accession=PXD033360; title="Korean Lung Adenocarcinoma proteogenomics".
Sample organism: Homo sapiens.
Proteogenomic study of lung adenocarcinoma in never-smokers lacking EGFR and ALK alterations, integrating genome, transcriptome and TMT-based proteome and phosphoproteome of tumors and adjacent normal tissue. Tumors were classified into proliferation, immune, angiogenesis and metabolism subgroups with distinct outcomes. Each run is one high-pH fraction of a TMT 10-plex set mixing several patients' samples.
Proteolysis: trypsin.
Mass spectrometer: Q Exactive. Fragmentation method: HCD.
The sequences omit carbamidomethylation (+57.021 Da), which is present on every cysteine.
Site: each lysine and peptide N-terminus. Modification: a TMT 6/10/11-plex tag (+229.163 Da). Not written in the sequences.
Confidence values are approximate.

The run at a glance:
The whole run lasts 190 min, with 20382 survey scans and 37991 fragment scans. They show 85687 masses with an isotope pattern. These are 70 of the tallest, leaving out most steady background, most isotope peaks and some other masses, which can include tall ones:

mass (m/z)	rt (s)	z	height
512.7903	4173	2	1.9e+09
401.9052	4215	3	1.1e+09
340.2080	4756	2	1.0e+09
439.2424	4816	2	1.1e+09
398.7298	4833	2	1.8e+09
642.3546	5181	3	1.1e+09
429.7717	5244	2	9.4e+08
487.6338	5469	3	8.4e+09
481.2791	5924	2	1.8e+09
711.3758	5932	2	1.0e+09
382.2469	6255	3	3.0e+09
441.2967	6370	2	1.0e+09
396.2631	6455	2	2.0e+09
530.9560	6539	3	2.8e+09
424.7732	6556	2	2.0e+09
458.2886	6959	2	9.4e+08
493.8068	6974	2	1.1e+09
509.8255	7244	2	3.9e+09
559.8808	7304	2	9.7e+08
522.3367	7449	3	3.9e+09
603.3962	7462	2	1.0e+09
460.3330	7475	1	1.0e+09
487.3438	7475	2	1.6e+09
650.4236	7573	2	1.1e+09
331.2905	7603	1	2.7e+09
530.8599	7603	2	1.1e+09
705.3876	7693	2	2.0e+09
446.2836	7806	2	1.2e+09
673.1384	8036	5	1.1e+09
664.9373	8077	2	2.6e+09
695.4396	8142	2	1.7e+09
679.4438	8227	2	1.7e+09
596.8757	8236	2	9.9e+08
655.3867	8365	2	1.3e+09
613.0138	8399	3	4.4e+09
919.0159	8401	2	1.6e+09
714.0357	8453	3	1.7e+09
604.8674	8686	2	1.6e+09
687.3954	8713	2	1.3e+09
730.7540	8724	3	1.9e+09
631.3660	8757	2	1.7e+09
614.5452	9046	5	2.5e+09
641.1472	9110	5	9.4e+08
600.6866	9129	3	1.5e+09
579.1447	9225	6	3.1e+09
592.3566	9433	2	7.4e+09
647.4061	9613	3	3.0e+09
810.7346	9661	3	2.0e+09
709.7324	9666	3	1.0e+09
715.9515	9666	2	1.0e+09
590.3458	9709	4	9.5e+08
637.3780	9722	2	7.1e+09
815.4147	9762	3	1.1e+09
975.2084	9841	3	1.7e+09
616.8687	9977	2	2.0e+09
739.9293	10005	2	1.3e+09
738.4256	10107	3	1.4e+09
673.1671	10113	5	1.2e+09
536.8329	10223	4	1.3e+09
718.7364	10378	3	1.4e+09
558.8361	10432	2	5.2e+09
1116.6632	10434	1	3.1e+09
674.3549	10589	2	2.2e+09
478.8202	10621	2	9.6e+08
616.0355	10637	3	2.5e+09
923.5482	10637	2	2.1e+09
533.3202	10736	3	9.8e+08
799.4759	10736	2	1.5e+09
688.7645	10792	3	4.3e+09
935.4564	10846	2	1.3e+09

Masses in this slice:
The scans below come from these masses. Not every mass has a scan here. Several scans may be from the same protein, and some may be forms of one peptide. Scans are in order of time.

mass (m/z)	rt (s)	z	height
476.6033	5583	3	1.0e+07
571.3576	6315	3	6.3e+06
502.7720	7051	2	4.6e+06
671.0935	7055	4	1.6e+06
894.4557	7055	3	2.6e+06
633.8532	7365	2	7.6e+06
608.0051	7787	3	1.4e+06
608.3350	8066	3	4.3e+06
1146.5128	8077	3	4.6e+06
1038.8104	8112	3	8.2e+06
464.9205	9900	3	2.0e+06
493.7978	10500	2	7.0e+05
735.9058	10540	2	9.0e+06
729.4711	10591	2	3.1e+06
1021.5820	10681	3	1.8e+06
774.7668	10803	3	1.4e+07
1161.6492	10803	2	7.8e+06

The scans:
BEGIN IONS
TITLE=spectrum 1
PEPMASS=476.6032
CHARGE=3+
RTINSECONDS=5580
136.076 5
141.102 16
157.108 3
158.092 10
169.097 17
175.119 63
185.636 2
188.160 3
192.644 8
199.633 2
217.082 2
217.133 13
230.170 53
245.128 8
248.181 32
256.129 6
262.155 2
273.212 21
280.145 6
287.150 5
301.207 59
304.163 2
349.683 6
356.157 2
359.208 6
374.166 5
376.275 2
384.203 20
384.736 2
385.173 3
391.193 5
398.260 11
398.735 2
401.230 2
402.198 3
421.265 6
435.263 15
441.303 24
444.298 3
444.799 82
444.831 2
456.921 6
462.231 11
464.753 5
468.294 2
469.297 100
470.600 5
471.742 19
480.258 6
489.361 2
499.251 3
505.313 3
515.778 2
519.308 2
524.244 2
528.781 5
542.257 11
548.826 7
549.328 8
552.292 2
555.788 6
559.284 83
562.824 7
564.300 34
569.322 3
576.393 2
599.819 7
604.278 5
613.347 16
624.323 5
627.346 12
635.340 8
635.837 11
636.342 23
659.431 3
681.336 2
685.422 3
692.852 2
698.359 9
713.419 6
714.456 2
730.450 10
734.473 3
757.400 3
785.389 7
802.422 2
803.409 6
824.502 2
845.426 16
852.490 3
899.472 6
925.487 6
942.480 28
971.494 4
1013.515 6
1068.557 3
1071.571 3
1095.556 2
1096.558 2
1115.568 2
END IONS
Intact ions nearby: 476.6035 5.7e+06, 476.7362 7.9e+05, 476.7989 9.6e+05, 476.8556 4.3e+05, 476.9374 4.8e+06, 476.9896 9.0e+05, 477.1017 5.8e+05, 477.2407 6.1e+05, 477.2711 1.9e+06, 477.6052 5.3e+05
Annotation:
mz,ion
469.297,b3
559.284,y5
175.119,y1
301.207,b1
230.170,cleaved tag
564.300,y10++
942.480,y8-NH3
441.303,a3
273.212,a1
471.742,y8-NH3++
169.097,internal PA
141.102,internal PA-CO
845.426,y7-NH3
435.263,b6++
217.133,internal PF-CO
627.346,b10++
398.260,b2
462.231,y4
542.257,y5-NH3
158.092,y1-NH3
698.359,y6-NH3
245.128,internal PF
562.824,b9++
555.788,y10-NH3++
280.145,y5++
480.258,y8++
256.129,internal PAS
1013.515,y9-NH3
349.683,y6-NH3++
713.419,b5
470.600,parent-H2O+++
391.193,y3
374.166,y3-NH3
157.108,y1-H2O
685.422,a5
385.173,internal PASE
852.490,b6-NH3
569.322,internal PAPFR
519.308,b8++
217.082,internal SE
515.778,y9++
304.163,y2
401.230,internal PFR
Best hit: APAPFRPASER
P(correct): 99%
From: 182 kDa tankyrase-1-binding protein (TNKS1BP1, Q9C0C2)

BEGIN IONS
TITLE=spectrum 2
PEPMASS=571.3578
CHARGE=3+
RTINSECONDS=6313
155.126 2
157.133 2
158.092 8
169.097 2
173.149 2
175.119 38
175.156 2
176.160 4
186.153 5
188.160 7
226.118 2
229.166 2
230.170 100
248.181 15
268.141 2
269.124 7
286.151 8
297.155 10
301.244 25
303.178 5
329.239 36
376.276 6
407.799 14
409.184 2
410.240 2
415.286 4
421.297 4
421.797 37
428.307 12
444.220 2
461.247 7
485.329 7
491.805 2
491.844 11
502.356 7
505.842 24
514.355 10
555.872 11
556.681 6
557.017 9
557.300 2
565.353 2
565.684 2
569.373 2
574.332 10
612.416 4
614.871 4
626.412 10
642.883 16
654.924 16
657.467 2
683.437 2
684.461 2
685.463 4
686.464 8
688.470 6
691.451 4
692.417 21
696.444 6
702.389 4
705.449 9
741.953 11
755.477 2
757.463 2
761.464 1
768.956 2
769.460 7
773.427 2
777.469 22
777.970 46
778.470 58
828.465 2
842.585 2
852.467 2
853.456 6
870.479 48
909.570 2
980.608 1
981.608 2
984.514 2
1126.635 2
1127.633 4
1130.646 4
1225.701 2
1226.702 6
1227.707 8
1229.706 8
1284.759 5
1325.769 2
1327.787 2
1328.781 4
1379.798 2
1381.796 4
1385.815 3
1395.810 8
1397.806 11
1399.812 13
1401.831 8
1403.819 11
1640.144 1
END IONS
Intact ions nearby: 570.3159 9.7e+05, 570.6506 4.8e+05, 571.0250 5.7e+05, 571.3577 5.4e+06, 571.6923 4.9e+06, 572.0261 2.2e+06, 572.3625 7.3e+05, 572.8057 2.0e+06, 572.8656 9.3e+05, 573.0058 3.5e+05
Annotation:
mz,ion
230.170,cleaved tag
870.479,y8
175.119,y1
421.797,b4++
329.239,b1
301.244,a1
505.842,b6++
692.417,y11++
654.924,b9++
642.883,y10++
428.307,b2
574.332,y5
514.355,internal VGK
626.412,b8++
297.155,internal PAQ
705.449,b10++
286.151,y2-NH3
158.092,y1-NH3
485.329,b3
461.247,y4
696.444,b10-H2O++
853.456,y8-NH3
303.178,y2
1284.759,y10
415.286,internal GK
702.389,y6
773.427,y7
169.097,internal PA
565.684,parent-NH3+++
557.300,y5-NH3
444.220,y4-NH3
842.585,b4
565.353,parent-H2O+++
410.240,internal PAQL
852.467,y8-H2O
Best hit: VVGKPAQLGTQR
P(correct): 99%
From: 182 kDa tankyrase-1-binding protein (TNKS1BP1, Q9C0C2)

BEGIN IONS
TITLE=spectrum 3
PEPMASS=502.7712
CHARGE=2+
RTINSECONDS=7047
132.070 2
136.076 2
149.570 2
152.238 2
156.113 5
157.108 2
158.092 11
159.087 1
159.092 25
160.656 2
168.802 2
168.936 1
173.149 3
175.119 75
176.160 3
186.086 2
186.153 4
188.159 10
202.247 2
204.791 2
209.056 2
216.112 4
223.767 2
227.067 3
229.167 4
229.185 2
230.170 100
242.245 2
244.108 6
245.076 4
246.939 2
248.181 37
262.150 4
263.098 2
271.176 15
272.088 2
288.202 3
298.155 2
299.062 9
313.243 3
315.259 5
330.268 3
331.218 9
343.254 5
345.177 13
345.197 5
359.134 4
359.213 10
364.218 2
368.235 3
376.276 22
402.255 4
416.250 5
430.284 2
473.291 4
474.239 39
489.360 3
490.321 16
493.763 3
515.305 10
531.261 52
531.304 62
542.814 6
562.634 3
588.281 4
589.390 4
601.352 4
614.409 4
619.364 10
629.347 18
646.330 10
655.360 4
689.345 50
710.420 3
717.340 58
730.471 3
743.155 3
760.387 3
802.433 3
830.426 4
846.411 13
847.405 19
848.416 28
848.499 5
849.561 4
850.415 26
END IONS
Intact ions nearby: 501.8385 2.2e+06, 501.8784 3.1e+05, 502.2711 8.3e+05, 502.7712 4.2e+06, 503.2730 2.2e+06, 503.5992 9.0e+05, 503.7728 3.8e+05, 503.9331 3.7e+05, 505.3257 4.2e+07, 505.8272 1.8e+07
Annotation: no assignments
Best hit: not identified

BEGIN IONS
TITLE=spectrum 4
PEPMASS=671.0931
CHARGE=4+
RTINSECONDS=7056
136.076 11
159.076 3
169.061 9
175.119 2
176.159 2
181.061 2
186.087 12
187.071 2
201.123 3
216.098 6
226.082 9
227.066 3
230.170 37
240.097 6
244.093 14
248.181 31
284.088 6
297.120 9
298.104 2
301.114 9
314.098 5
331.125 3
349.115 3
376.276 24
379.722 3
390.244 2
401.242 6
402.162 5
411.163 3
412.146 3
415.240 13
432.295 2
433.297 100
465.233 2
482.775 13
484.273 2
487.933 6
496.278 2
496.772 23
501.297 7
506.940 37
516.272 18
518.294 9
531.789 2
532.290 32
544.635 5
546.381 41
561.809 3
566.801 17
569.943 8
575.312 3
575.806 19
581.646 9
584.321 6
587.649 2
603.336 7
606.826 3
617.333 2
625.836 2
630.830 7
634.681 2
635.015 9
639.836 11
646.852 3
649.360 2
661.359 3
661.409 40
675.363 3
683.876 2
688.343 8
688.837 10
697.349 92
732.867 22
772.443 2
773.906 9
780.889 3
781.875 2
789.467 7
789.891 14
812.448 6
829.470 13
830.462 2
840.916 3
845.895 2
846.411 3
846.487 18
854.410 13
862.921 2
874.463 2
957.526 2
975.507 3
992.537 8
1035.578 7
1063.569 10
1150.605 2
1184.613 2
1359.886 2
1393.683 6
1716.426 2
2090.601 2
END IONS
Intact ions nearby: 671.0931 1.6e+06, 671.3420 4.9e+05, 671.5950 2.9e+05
Annotation:
mz,ion
433.297,y2
697.349,b11++
546.381,y3
661.409,y4
230.170,cleaved tag
532.290,b8++
376.276,y1
496.772,b7++
732.867,b12++
575.806,b9++
846.487,y6
566.801,b9-H2O++
789.891,b13++
244.093,internal QD
829.470,b6
854.410,b14++
415.240,b6++
186.087,internal AN
136.076,Y immonium
639.836,b10++
688.837,b11-NH3++
1063.569,b8
301.114,internal DAN
992.537,b7
688.343,b11-H2O++
501.297,b2
1035.578,a8
789.467,y5
630.830,b10-H2O++
216.098,internal SQ
812.448,b6-NH3
1393.683,b11
402.162,internal ASQD
159.076,internal AS
201.123,internal SL
780.889,b13-H2O++
975.507,b7-NH3
331.125,internal SQD
379.722,b5++
484.273,b2-NH3
1150.605,b9
845.895,b14-NH3++
187.071,internal DA
957.526,y7-NH3
772.443,y5-NH3
Best hit: RDSLGAYASQDANEQGQDLGK
P(correct): 99%
From: 182 kDa tankyrase-1-binding protein (TNKS1BP1, Q9C0C2)

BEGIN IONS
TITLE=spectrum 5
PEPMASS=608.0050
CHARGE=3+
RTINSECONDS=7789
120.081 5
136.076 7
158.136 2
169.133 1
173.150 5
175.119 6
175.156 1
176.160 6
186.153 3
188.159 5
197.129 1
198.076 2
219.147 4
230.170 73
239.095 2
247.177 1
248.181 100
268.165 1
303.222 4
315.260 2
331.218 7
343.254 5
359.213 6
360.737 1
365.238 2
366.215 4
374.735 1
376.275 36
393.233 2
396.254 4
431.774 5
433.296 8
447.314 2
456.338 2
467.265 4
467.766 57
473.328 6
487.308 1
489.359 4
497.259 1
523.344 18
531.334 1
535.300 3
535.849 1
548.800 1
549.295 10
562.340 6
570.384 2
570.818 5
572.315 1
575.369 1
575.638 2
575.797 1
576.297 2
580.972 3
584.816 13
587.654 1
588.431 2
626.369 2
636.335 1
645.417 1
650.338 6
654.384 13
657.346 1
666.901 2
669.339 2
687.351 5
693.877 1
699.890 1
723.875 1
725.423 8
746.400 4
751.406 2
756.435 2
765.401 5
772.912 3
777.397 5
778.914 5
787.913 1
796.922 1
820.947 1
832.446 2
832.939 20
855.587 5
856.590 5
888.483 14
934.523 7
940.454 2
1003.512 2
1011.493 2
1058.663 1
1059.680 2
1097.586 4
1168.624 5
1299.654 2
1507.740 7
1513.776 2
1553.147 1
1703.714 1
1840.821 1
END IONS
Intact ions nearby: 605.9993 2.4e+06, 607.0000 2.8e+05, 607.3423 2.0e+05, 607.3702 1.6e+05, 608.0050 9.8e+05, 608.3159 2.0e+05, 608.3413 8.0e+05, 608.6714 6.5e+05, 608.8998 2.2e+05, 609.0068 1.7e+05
Annotation: no assignments
Best hit: unknown

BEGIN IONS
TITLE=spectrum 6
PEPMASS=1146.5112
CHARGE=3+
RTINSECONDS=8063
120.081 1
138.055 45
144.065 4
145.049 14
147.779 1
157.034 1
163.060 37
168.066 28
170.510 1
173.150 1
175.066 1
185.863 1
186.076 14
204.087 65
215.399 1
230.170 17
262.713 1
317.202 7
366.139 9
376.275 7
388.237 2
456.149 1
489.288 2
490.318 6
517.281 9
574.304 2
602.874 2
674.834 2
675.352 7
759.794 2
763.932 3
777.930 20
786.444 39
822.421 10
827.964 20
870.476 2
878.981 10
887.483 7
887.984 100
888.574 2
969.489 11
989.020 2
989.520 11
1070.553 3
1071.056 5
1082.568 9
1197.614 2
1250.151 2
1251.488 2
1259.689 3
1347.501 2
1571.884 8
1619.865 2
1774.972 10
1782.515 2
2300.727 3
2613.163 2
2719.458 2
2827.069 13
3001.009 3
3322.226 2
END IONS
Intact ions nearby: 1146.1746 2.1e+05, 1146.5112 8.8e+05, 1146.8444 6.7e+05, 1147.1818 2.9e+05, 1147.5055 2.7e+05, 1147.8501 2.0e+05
Annotation:
mz,ion
887.984,Y1++
204.087,HexNAc oxonium
138.055,HexNAc fragment oxonium
786.444,Y0++
168.066,HexNAc-2H2O oxonium
230.170,cleaved tag
186.076,HexNAc-H2O oxonium
969.489,b7
989.520,Y2++
1774.972,Y1
822.421,b6
517.281,b3
366.139,HexHexNAc oxonium
1082.568,b8
1571.884,Y0
376.275,y1
317.202,b1
675.352,b5
490.318,y2
1071.056,Y3++ M+1
144.065,HexNAc fragment oxonium
1070.553,Y3++
489.288,a3
388.237,b2
574.304,b4
120.081,F immonium
Best hit: SAEGTFFIN[Glycan:HexNAc2Hex9]K isolated at M+1
P(correct): 90%
From: Beta-hexosaminidase subunit alpha (HEXA, P06865)

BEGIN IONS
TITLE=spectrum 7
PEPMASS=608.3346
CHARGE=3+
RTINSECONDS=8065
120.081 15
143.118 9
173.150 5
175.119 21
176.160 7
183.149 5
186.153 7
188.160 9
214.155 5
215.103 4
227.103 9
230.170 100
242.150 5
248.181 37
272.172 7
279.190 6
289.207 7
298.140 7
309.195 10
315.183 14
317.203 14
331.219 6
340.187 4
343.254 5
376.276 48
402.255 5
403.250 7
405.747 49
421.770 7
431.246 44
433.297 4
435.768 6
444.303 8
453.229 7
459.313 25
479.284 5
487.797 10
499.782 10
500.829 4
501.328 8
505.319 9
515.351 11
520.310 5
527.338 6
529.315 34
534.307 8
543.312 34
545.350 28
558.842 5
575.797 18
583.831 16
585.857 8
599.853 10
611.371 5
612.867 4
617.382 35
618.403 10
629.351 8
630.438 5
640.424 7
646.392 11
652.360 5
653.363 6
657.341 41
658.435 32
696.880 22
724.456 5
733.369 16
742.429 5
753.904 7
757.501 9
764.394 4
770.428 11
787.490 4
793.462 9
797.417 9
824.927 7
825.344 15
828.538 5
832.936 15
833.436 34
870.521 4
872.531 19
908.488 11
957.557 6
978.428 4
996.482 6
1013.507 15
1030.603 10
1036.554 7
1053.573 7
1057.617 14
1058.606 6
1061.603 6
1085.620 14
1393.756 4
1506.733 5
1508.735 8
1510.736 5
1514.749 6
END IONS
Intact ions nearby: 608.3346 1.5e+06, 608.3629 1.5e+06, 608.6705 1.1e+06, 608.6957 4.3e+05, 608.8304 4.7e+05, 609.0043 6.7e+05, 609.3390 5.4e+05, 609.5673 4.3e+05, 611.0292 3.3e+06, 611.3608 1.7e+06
Annotation:
mz,ion
230.170,cleaved tag
405.747,y4++
376.276,y1
431.246,b2
657.341,b4
696.880,y9++
583.831,y7++
120.081,F immonium
1013.507,b7
317.203,b1
646.392,y3-NH3
515.351,y2-NH3
908.488,y5-NH3
770.428,b5
793.462,y4-NH3
629.351,a4
403.250,a2
1036.554,y6-NH3
1053.573,y6
289.207,a1
753.904,y10++
996.482,b7-NH3
742.429,a5
340.187,internal PEI
Best hit: SNPEIQDFMRK
P(correct): 99%
From: Beta-hexosaminidase subunit alpha (HEXA, P06865)

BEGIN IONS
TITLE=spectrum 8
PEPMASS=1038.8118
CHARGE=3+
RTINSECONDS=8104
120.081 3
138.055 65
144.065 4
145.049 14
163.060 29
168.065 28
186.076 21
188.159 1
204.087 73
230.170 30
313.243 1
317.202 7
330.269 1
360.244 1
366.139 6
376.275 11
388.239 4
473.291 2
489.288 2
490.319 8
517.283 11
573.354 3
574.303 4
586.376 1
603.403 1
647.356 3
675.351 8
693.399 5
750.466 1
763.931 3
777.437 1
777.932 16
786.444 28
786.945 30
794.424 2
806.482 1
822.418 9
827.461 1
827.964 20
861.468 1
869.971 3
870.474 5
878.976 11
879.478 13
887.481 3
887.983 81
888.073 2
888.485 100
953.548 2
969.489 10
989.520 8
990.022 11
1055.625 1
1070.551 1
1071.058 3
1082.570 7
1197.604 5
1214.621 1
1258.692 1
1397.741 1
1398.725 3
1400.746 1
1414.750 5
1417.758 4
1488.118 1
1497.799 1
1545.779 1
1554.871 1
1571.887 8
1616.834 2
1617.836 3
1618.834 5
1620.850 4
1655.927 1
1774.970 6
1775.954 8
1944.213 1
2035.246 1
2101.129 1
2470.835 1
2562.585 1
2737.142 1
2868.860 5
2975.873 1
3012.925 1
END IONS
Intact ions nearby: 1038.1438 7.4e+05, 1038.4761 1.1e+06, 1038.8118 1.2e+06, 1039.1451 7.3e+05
Annotation:
mz,ion
888.485,Y1++ M+1
887.983,Y1++
204.087,HexNAc oxonium
138.055,HexNAc fragment oxonium
786.945,Y0++ M+1
230.170,cleaved tag
168.065,HexNAc-2H2O oxonium
786.444,Y0++
186.076,HexNAc-H2O oxonium
990.022,Y2++ M+1
517.283,b3
376.275,y1
969.489,b7
822.418,b6
989.520,Y2++
675.351,b5
1571.887,Y0
490.319,y2
1082.570,b8
317.202,b1
366.139,HexHexNAc oxonium
1774.970,Y1
144.065,HexNAc fragment oxonium
388.239,b2
574.303,b4
120.081,F immonium
1071.058,Y3++ M+1
647.356,a5
473.291,y2-NH3
794.424,a6
489.288,a3
360.244,a2
1070.551,Y3++
603.403,y3
750.466,y4
586.376,y3-NH3
Best hit: SAEGTFFIN[Glycan:HexNAc2Hex7]K isolated at M+2
P(correct): 90%
From: Beta-hexosaminidase subunit alpha (HEXA, P06865)

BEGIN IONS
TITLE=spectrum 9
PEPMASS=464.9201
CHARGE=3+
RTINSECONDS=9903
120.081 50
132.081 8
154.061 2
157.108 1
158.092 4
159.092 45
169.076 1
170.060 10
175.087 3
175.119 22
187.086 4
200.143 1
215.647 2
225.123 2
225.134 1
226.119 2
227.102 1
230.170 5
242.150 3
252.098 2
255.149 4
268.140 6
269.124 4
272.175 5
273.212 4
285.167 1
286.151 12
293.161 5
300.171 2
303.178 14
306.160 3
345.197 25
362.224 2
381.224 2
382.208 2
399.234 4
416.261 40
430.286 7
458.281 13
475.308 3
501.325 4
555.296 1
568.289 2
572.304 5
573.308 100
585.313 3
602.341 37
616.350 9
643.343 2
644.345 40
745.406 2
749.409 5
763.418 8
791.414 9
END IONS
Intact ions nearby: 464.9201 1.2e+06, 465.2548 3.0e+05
Annotation:
mz,ion
573.308,b3
120.081,F immonium
159.092,W immonium
416.261,y3
644.345,b4
602.341,y4
345.197,b1
175.119,y1
303.178,y2
458.281,b2
286.151,y2-NH3
791.414,b5
616.350,a4
763.418,a5
430.286,a2
749.409,y5
293.161,y4-NH3++
230.170,cleaved tag
272.175,internal WL-CO
158.092,y1-NH3
399.234,y3-NH3
242.150,internal LQ
585.313,y4-NH3
300.171,internal WL
285.167,y2-H2O
555.296,b3-H2O
157.108,y1-H2O
Best hit: DIDAFWLQR
P(correct): 99%
From: U5 small nuclear ribonucleoprotein 200 kDa helicase (SNRNP200, O75643)

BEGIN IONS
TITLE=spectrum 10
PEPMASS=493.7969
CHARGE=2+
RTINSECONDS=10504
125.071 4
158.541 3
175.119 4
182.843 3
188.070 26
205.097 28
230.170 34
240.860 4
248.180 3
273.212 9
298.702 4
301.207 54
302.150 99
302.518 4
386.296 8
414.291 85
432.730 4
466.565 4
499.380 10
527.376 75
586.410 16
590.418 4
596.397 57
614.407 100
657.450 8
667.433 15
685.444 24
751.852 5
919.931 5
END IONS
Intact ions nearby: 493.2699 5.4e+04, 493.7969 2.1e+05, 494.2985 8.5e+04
Annotation:
mz,ion
614.407,b4
302.150,y2
414.291,b2
527.376,b3
596.397,b4-H2O
301.207,b1
230.170,cleaved tag
205.097,y1
685.444,b5
586.410,a4
667.433,b5-H2O
499.380,a3
273.212,a1
386.296,a2
657.450,a5
Best hit: ALLSAPW
P(correct): 99%
From: Beta-hexosaminidase subunit alpha (HEXA, P06865)

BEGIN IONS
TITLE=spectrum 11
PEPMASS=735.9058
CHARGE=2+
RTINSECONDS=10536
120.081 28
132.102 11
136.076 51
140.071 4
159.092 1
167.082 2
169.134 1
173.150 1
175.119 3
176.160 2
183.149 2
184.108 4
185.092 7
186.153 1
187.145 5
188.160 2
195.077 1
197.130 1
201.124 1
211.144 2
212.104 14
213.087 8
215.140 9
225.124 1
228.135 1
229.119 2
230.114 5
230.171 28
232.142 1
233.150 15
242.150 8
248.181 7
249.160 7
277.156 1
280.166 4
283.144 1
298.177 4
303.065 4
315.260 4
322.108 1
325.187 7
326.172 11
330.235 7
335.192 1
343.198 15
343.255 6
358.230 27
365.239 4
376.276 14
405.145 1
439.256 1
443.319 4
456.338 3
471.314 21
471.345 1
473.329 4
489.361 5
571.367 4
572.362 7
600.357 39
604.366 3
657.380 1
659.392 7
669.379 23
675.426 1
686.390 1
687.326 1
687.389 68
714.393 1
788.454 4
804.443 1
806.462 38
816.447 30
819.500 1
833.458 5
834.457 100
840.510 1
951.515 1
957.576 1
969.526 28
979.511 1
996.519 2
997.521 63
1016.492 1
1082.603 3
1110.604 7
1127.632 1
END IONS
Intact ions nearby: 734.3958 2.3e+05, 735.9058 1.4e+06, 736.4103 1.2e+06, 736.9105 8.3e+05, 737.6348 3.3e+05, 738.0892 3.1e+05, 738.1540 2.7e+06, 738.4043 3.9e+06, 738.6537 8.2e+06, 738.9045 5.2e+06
Annotation:
mz,ion
834.457,b5
687.389,b4
997.521,b6
136.076,Y immonium
600.357,b3
806.462,a5
816.447,b5-H2O
120.081,F immonium
969.526,a6
230.171,cleaved tag
358.230,b1
669.379,b4-H2O
471.314,b2
343.198,y3-H2O
233.150,y2
212.104,internal QT-H2O
132.102,y1
215.140,y2-H2O
242.150,internal IQ
572.362,a3
330.235,a1
249.160,internal YI-CO
659.392,a4
1110.604,b7
230.114,internal QT
443.319,a2
1082.603,a7
979.511,b6-H2O
277.156,internal YI
Best hit: QLESFYIQTL
P(correct): 99%
From: Beta-hexosaminidase subunit alpha (HEXA, P06865)

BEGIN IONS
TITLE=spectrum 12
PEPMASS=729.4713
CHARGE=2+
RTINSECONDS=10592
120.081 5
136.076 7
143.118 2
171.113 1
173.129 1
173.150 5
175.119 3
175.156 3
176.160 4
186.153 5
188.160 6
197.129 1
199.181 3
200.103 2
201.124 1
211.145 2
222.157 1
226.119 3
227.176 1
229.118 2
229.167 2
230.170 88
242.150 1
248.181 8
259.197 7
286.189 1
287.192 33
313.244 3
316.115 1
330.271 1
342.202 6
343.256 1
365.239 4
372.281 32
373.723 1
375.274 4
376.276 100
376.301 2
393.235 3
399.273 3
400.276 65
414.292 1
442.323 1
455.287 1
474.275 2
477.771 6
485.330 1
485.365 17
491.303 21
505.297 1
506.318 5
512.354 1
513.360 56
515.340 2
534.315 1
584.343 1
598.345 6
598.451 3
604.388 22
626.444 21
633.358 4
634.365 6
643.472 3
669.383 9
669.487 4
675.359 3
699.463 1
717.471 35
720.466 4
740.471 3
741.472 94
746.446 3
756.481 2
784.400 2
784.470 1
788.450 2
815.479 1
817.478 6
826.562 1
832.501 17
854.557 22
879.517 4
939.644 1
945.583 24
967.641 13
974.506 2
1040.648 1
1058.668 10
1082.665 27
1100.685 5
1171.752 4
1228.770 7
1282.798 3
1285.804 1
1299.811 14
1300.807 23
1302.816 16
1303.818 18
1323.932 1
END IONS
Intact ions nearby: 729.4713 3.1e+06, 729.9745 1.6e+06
Annotation:
mz,ion
376.276,y1
741.472,b5
230.170,cleaved tag
400.276,b2
513.360,b3
717.471,y4
287.192,b1
372.281,a2
1082.665,b8
945.583,y6
854.557,b6
604.388,y3
491.303,y2
626.444,b4
832.501,y5
485.365,a3
967.641,b7
1058.668,y7
259.197,a1
342.202,internal ILD
720.466,parent-H2O++
1171.752,y8
598.451,a4
199.181,internal LI-CO
474.275,y2-NH3
229.118,internal LD
227.176,internal LI
826.562,a6
815.479,y5-NH3
1040.648,y7-H2O
939.644,a7
699.463,y4-H2O
201.124,internal LD-CO
455.287,internal LILD
Best hit: GLILDLLDK
P(correct): 99%
From: Mitogen-activated protein kinase kinase kinase kinase 1 (MAP4K1, Q92918)

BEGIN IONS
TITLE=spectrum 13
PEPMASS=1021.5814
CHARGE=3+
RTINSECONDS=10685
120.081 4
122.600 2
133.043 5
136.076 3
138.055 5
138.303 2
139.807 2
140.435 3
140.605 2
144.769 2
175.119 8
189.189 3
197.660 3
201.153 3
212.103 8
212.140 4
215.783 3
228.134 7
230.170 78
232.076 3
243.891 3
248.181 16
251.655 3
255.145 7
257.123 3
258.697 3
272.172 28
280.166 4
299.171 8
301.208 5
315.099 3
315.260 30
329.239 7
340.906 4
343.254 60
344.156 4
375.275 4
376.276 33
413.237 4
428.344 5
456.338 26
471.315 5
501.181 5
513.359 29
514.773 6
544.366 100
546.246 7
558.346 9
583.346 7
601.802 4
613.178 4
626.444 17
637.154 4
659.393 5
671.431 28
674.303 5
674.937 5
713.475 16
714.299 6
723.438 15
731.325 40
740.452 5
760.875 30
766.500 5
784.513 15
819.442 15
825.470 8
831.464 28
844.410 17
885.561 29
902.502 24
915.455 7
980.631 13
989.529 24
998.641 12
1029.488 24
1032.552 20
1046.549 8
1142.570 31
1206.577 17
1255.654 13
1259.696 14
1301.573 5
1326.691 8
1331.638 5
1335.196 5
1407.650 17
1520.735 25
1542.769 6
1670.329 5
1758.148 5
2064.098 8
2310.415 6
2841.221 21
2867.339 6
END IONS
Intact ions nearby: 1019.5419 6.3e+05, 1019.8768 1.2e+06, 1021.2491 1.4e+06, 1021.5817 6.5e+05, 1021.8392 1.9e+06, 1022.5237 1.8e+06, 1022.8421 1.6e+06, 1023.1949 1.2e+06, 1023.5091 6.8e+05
Annotation:
mz,ion
544.366,y3
230.170,cleaved tag
343.254,b1
376.276,y1
315.260,a1
513.359,b3
885.561,b7
456.338,b2
1032.552,y16++
626.444,b4
713.475,b5
784.513,b6
723.438,y11++
1259.696,b21++
980.631,b8-H2O
998.641,b8
2064.098,y16
428.344,a2
740.452,y5-H2O
659.393,y4
766.500,b6-H2O
120.081,F immonium
136.076,Y immonium
Best hit: LIGLSATLPNYEDVATFLRVDPAK isolated at M+1
P(correct): 99%
From: U5 small nuclear ribonucleoprotein 200 kDa helicase (SNRNP200, O75643)

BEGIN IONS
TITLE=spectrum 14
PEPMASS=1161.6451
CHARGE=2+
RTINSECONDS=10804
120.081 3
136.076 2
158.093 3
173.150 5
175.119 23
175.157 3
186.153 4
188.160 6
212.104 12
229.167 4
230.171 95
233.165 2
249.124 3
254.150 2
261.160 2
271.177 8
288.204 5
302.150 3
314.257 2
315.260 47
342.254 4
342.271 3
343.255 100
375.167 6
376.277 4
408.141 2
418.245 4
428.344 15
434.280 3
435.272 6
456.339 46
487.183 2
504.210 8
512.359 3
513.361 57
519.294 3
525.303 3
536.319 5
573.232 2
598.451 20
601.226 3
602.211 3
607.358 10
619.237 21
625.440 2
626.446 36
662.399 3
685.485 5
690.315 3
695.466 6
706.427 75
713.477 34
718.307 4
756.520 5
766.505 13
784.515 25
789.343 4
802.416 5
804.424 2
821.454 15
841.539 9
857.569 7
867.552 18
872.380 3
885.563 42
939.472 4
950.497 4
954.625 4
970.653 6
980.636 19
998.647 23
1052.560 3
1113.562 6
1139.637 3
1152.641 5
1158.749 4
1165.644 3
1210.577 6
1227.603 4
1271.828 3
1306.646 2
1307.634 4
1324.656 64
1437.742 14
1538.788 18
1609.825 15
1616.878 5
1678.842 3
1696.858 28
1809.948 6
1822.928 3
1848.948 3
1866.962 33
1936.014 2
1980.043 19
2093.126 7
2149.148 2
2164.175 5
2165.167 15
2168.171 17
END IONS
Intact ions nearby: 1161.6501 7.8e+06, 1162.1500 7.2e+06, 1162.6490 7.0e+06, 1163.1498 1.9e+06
Annotation:
mz,ion
343.255,b1
230.171,cleaved tag
706.427,y6
1324.656,y11
513.361,b3
315.260,a1
456.339,b2
885.563,b7
626.446,b4
713.477,b5
1866.962,y17
1696.858,y15
784.515,b6
998.647,b8
175.119,y1
619.237,internal PNYED
598.451,a4
980.636,b8-H2O
1980.043,y18
867.552,b7-H2O
1538.788,y13
428.344,a2
1609.825,y14
821.454,y7
1437.742,y12
766.505,b6-H2O
212.104,internal PN
607.358,y5
504.210,internal PNYE
271.177,y2-NH3
857.569,a7
695.466,b5-H2O
1113.562,y9
435.272,y3
1210.577,y10-NH3
970.653,a8
1809.948,y16
375.167,internal PNY
536.319,y4
685.485,a5
1152.641,parent-H2O++
756.520,a6
288.204,y2
1616.878,b13
1307.634,y11-NH3
718.307,internal PNYEDV
1227.603,y10
418.245,y3-NH3
950.497,y8
249.124,internal TF
120.081,F immonium
158.093,y1-NH3
1678.842,y15-H2O
1848.948,y17-H2O
519.294,y4-NH3
1306.646,y11-H2O
804.424,y7-NH3
408.141,internal YED
136.076,Y immonium
233.165,internal FL-CO
261.160,internal FL
Best hit: LIGLSATLPNYEDVATFLR
P(correct): 99%
From: U5 small nuclear ribonucleoprotein 200 kDa helicase (SNRNP200, O75643)

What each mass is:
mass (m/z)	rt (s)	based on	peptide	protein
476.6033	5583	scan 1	APAPFRPASER	TNKS1BP1
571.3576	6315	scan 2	VVGKPAQLGTQR	TNKS1BP1
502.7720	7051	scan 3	no label	-
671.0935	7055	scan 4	RDSLGAYASQDANEQGQDLGK	TNKS1BP1
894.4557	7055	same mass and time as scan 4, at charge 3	RDSLGAYASQDANEQGQDLGK	TNKS1BP1
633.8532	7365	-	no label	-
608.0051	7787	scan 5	no label	-
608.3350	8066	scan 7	SNPEIQDFMRK	HEXA
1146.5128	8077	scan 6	SAEGTFFIN[Glycan:HexNAc2Hex9]K isolated at M+1	HEXA
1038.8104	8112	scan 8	SAEGTFFIN[Glycan:HexNAc2Hex7]K isolated at M+2	HEXA
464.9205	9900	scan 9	DIDAFWLQR	SNRNP200
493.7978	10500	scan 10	ALLSAPW	HEXA
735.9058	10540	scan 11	QLESFYIQTL	HEXA
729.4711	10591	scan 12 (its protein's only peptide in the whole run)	GLILDLLDK	MAP4K1 (rests on one peptide)
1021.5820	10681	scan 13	LIGLSATLPNYEDVATFLRVDPAK isolated at M+1	SNRNP200
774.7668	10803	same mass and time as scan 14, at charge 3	LIGLSATLPNYEDVATFLR	SNRNP200
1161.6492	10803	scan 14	LIGLSATLPNYEDVATFLR	SNRNP200

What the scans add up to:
- Scans 1, 2 and 4: 3 peptides of 182 kDa tankyrase-1-binding protein (TNKS1BP1, Q9C0C2). These scans cover residues 145-155, 824-835 and 891-911 of its 1729 residues.
- Scans 6, 7, 8, 10 and 11: 4 peptides of Beta-hexosaminidase subunit alpha (HEXA, P06865). These scans cover residues 149-158, 331-341, 350-359 and 414-420 of its 529 residues.
- Scans 9, 13 and 14: 3 peptides of U5 small nuclear ribonucleoprotein 200 kDa helicase (SNRNP200, O75643). These scans cover residues 262-270 and 648-671 of its 2136 residues.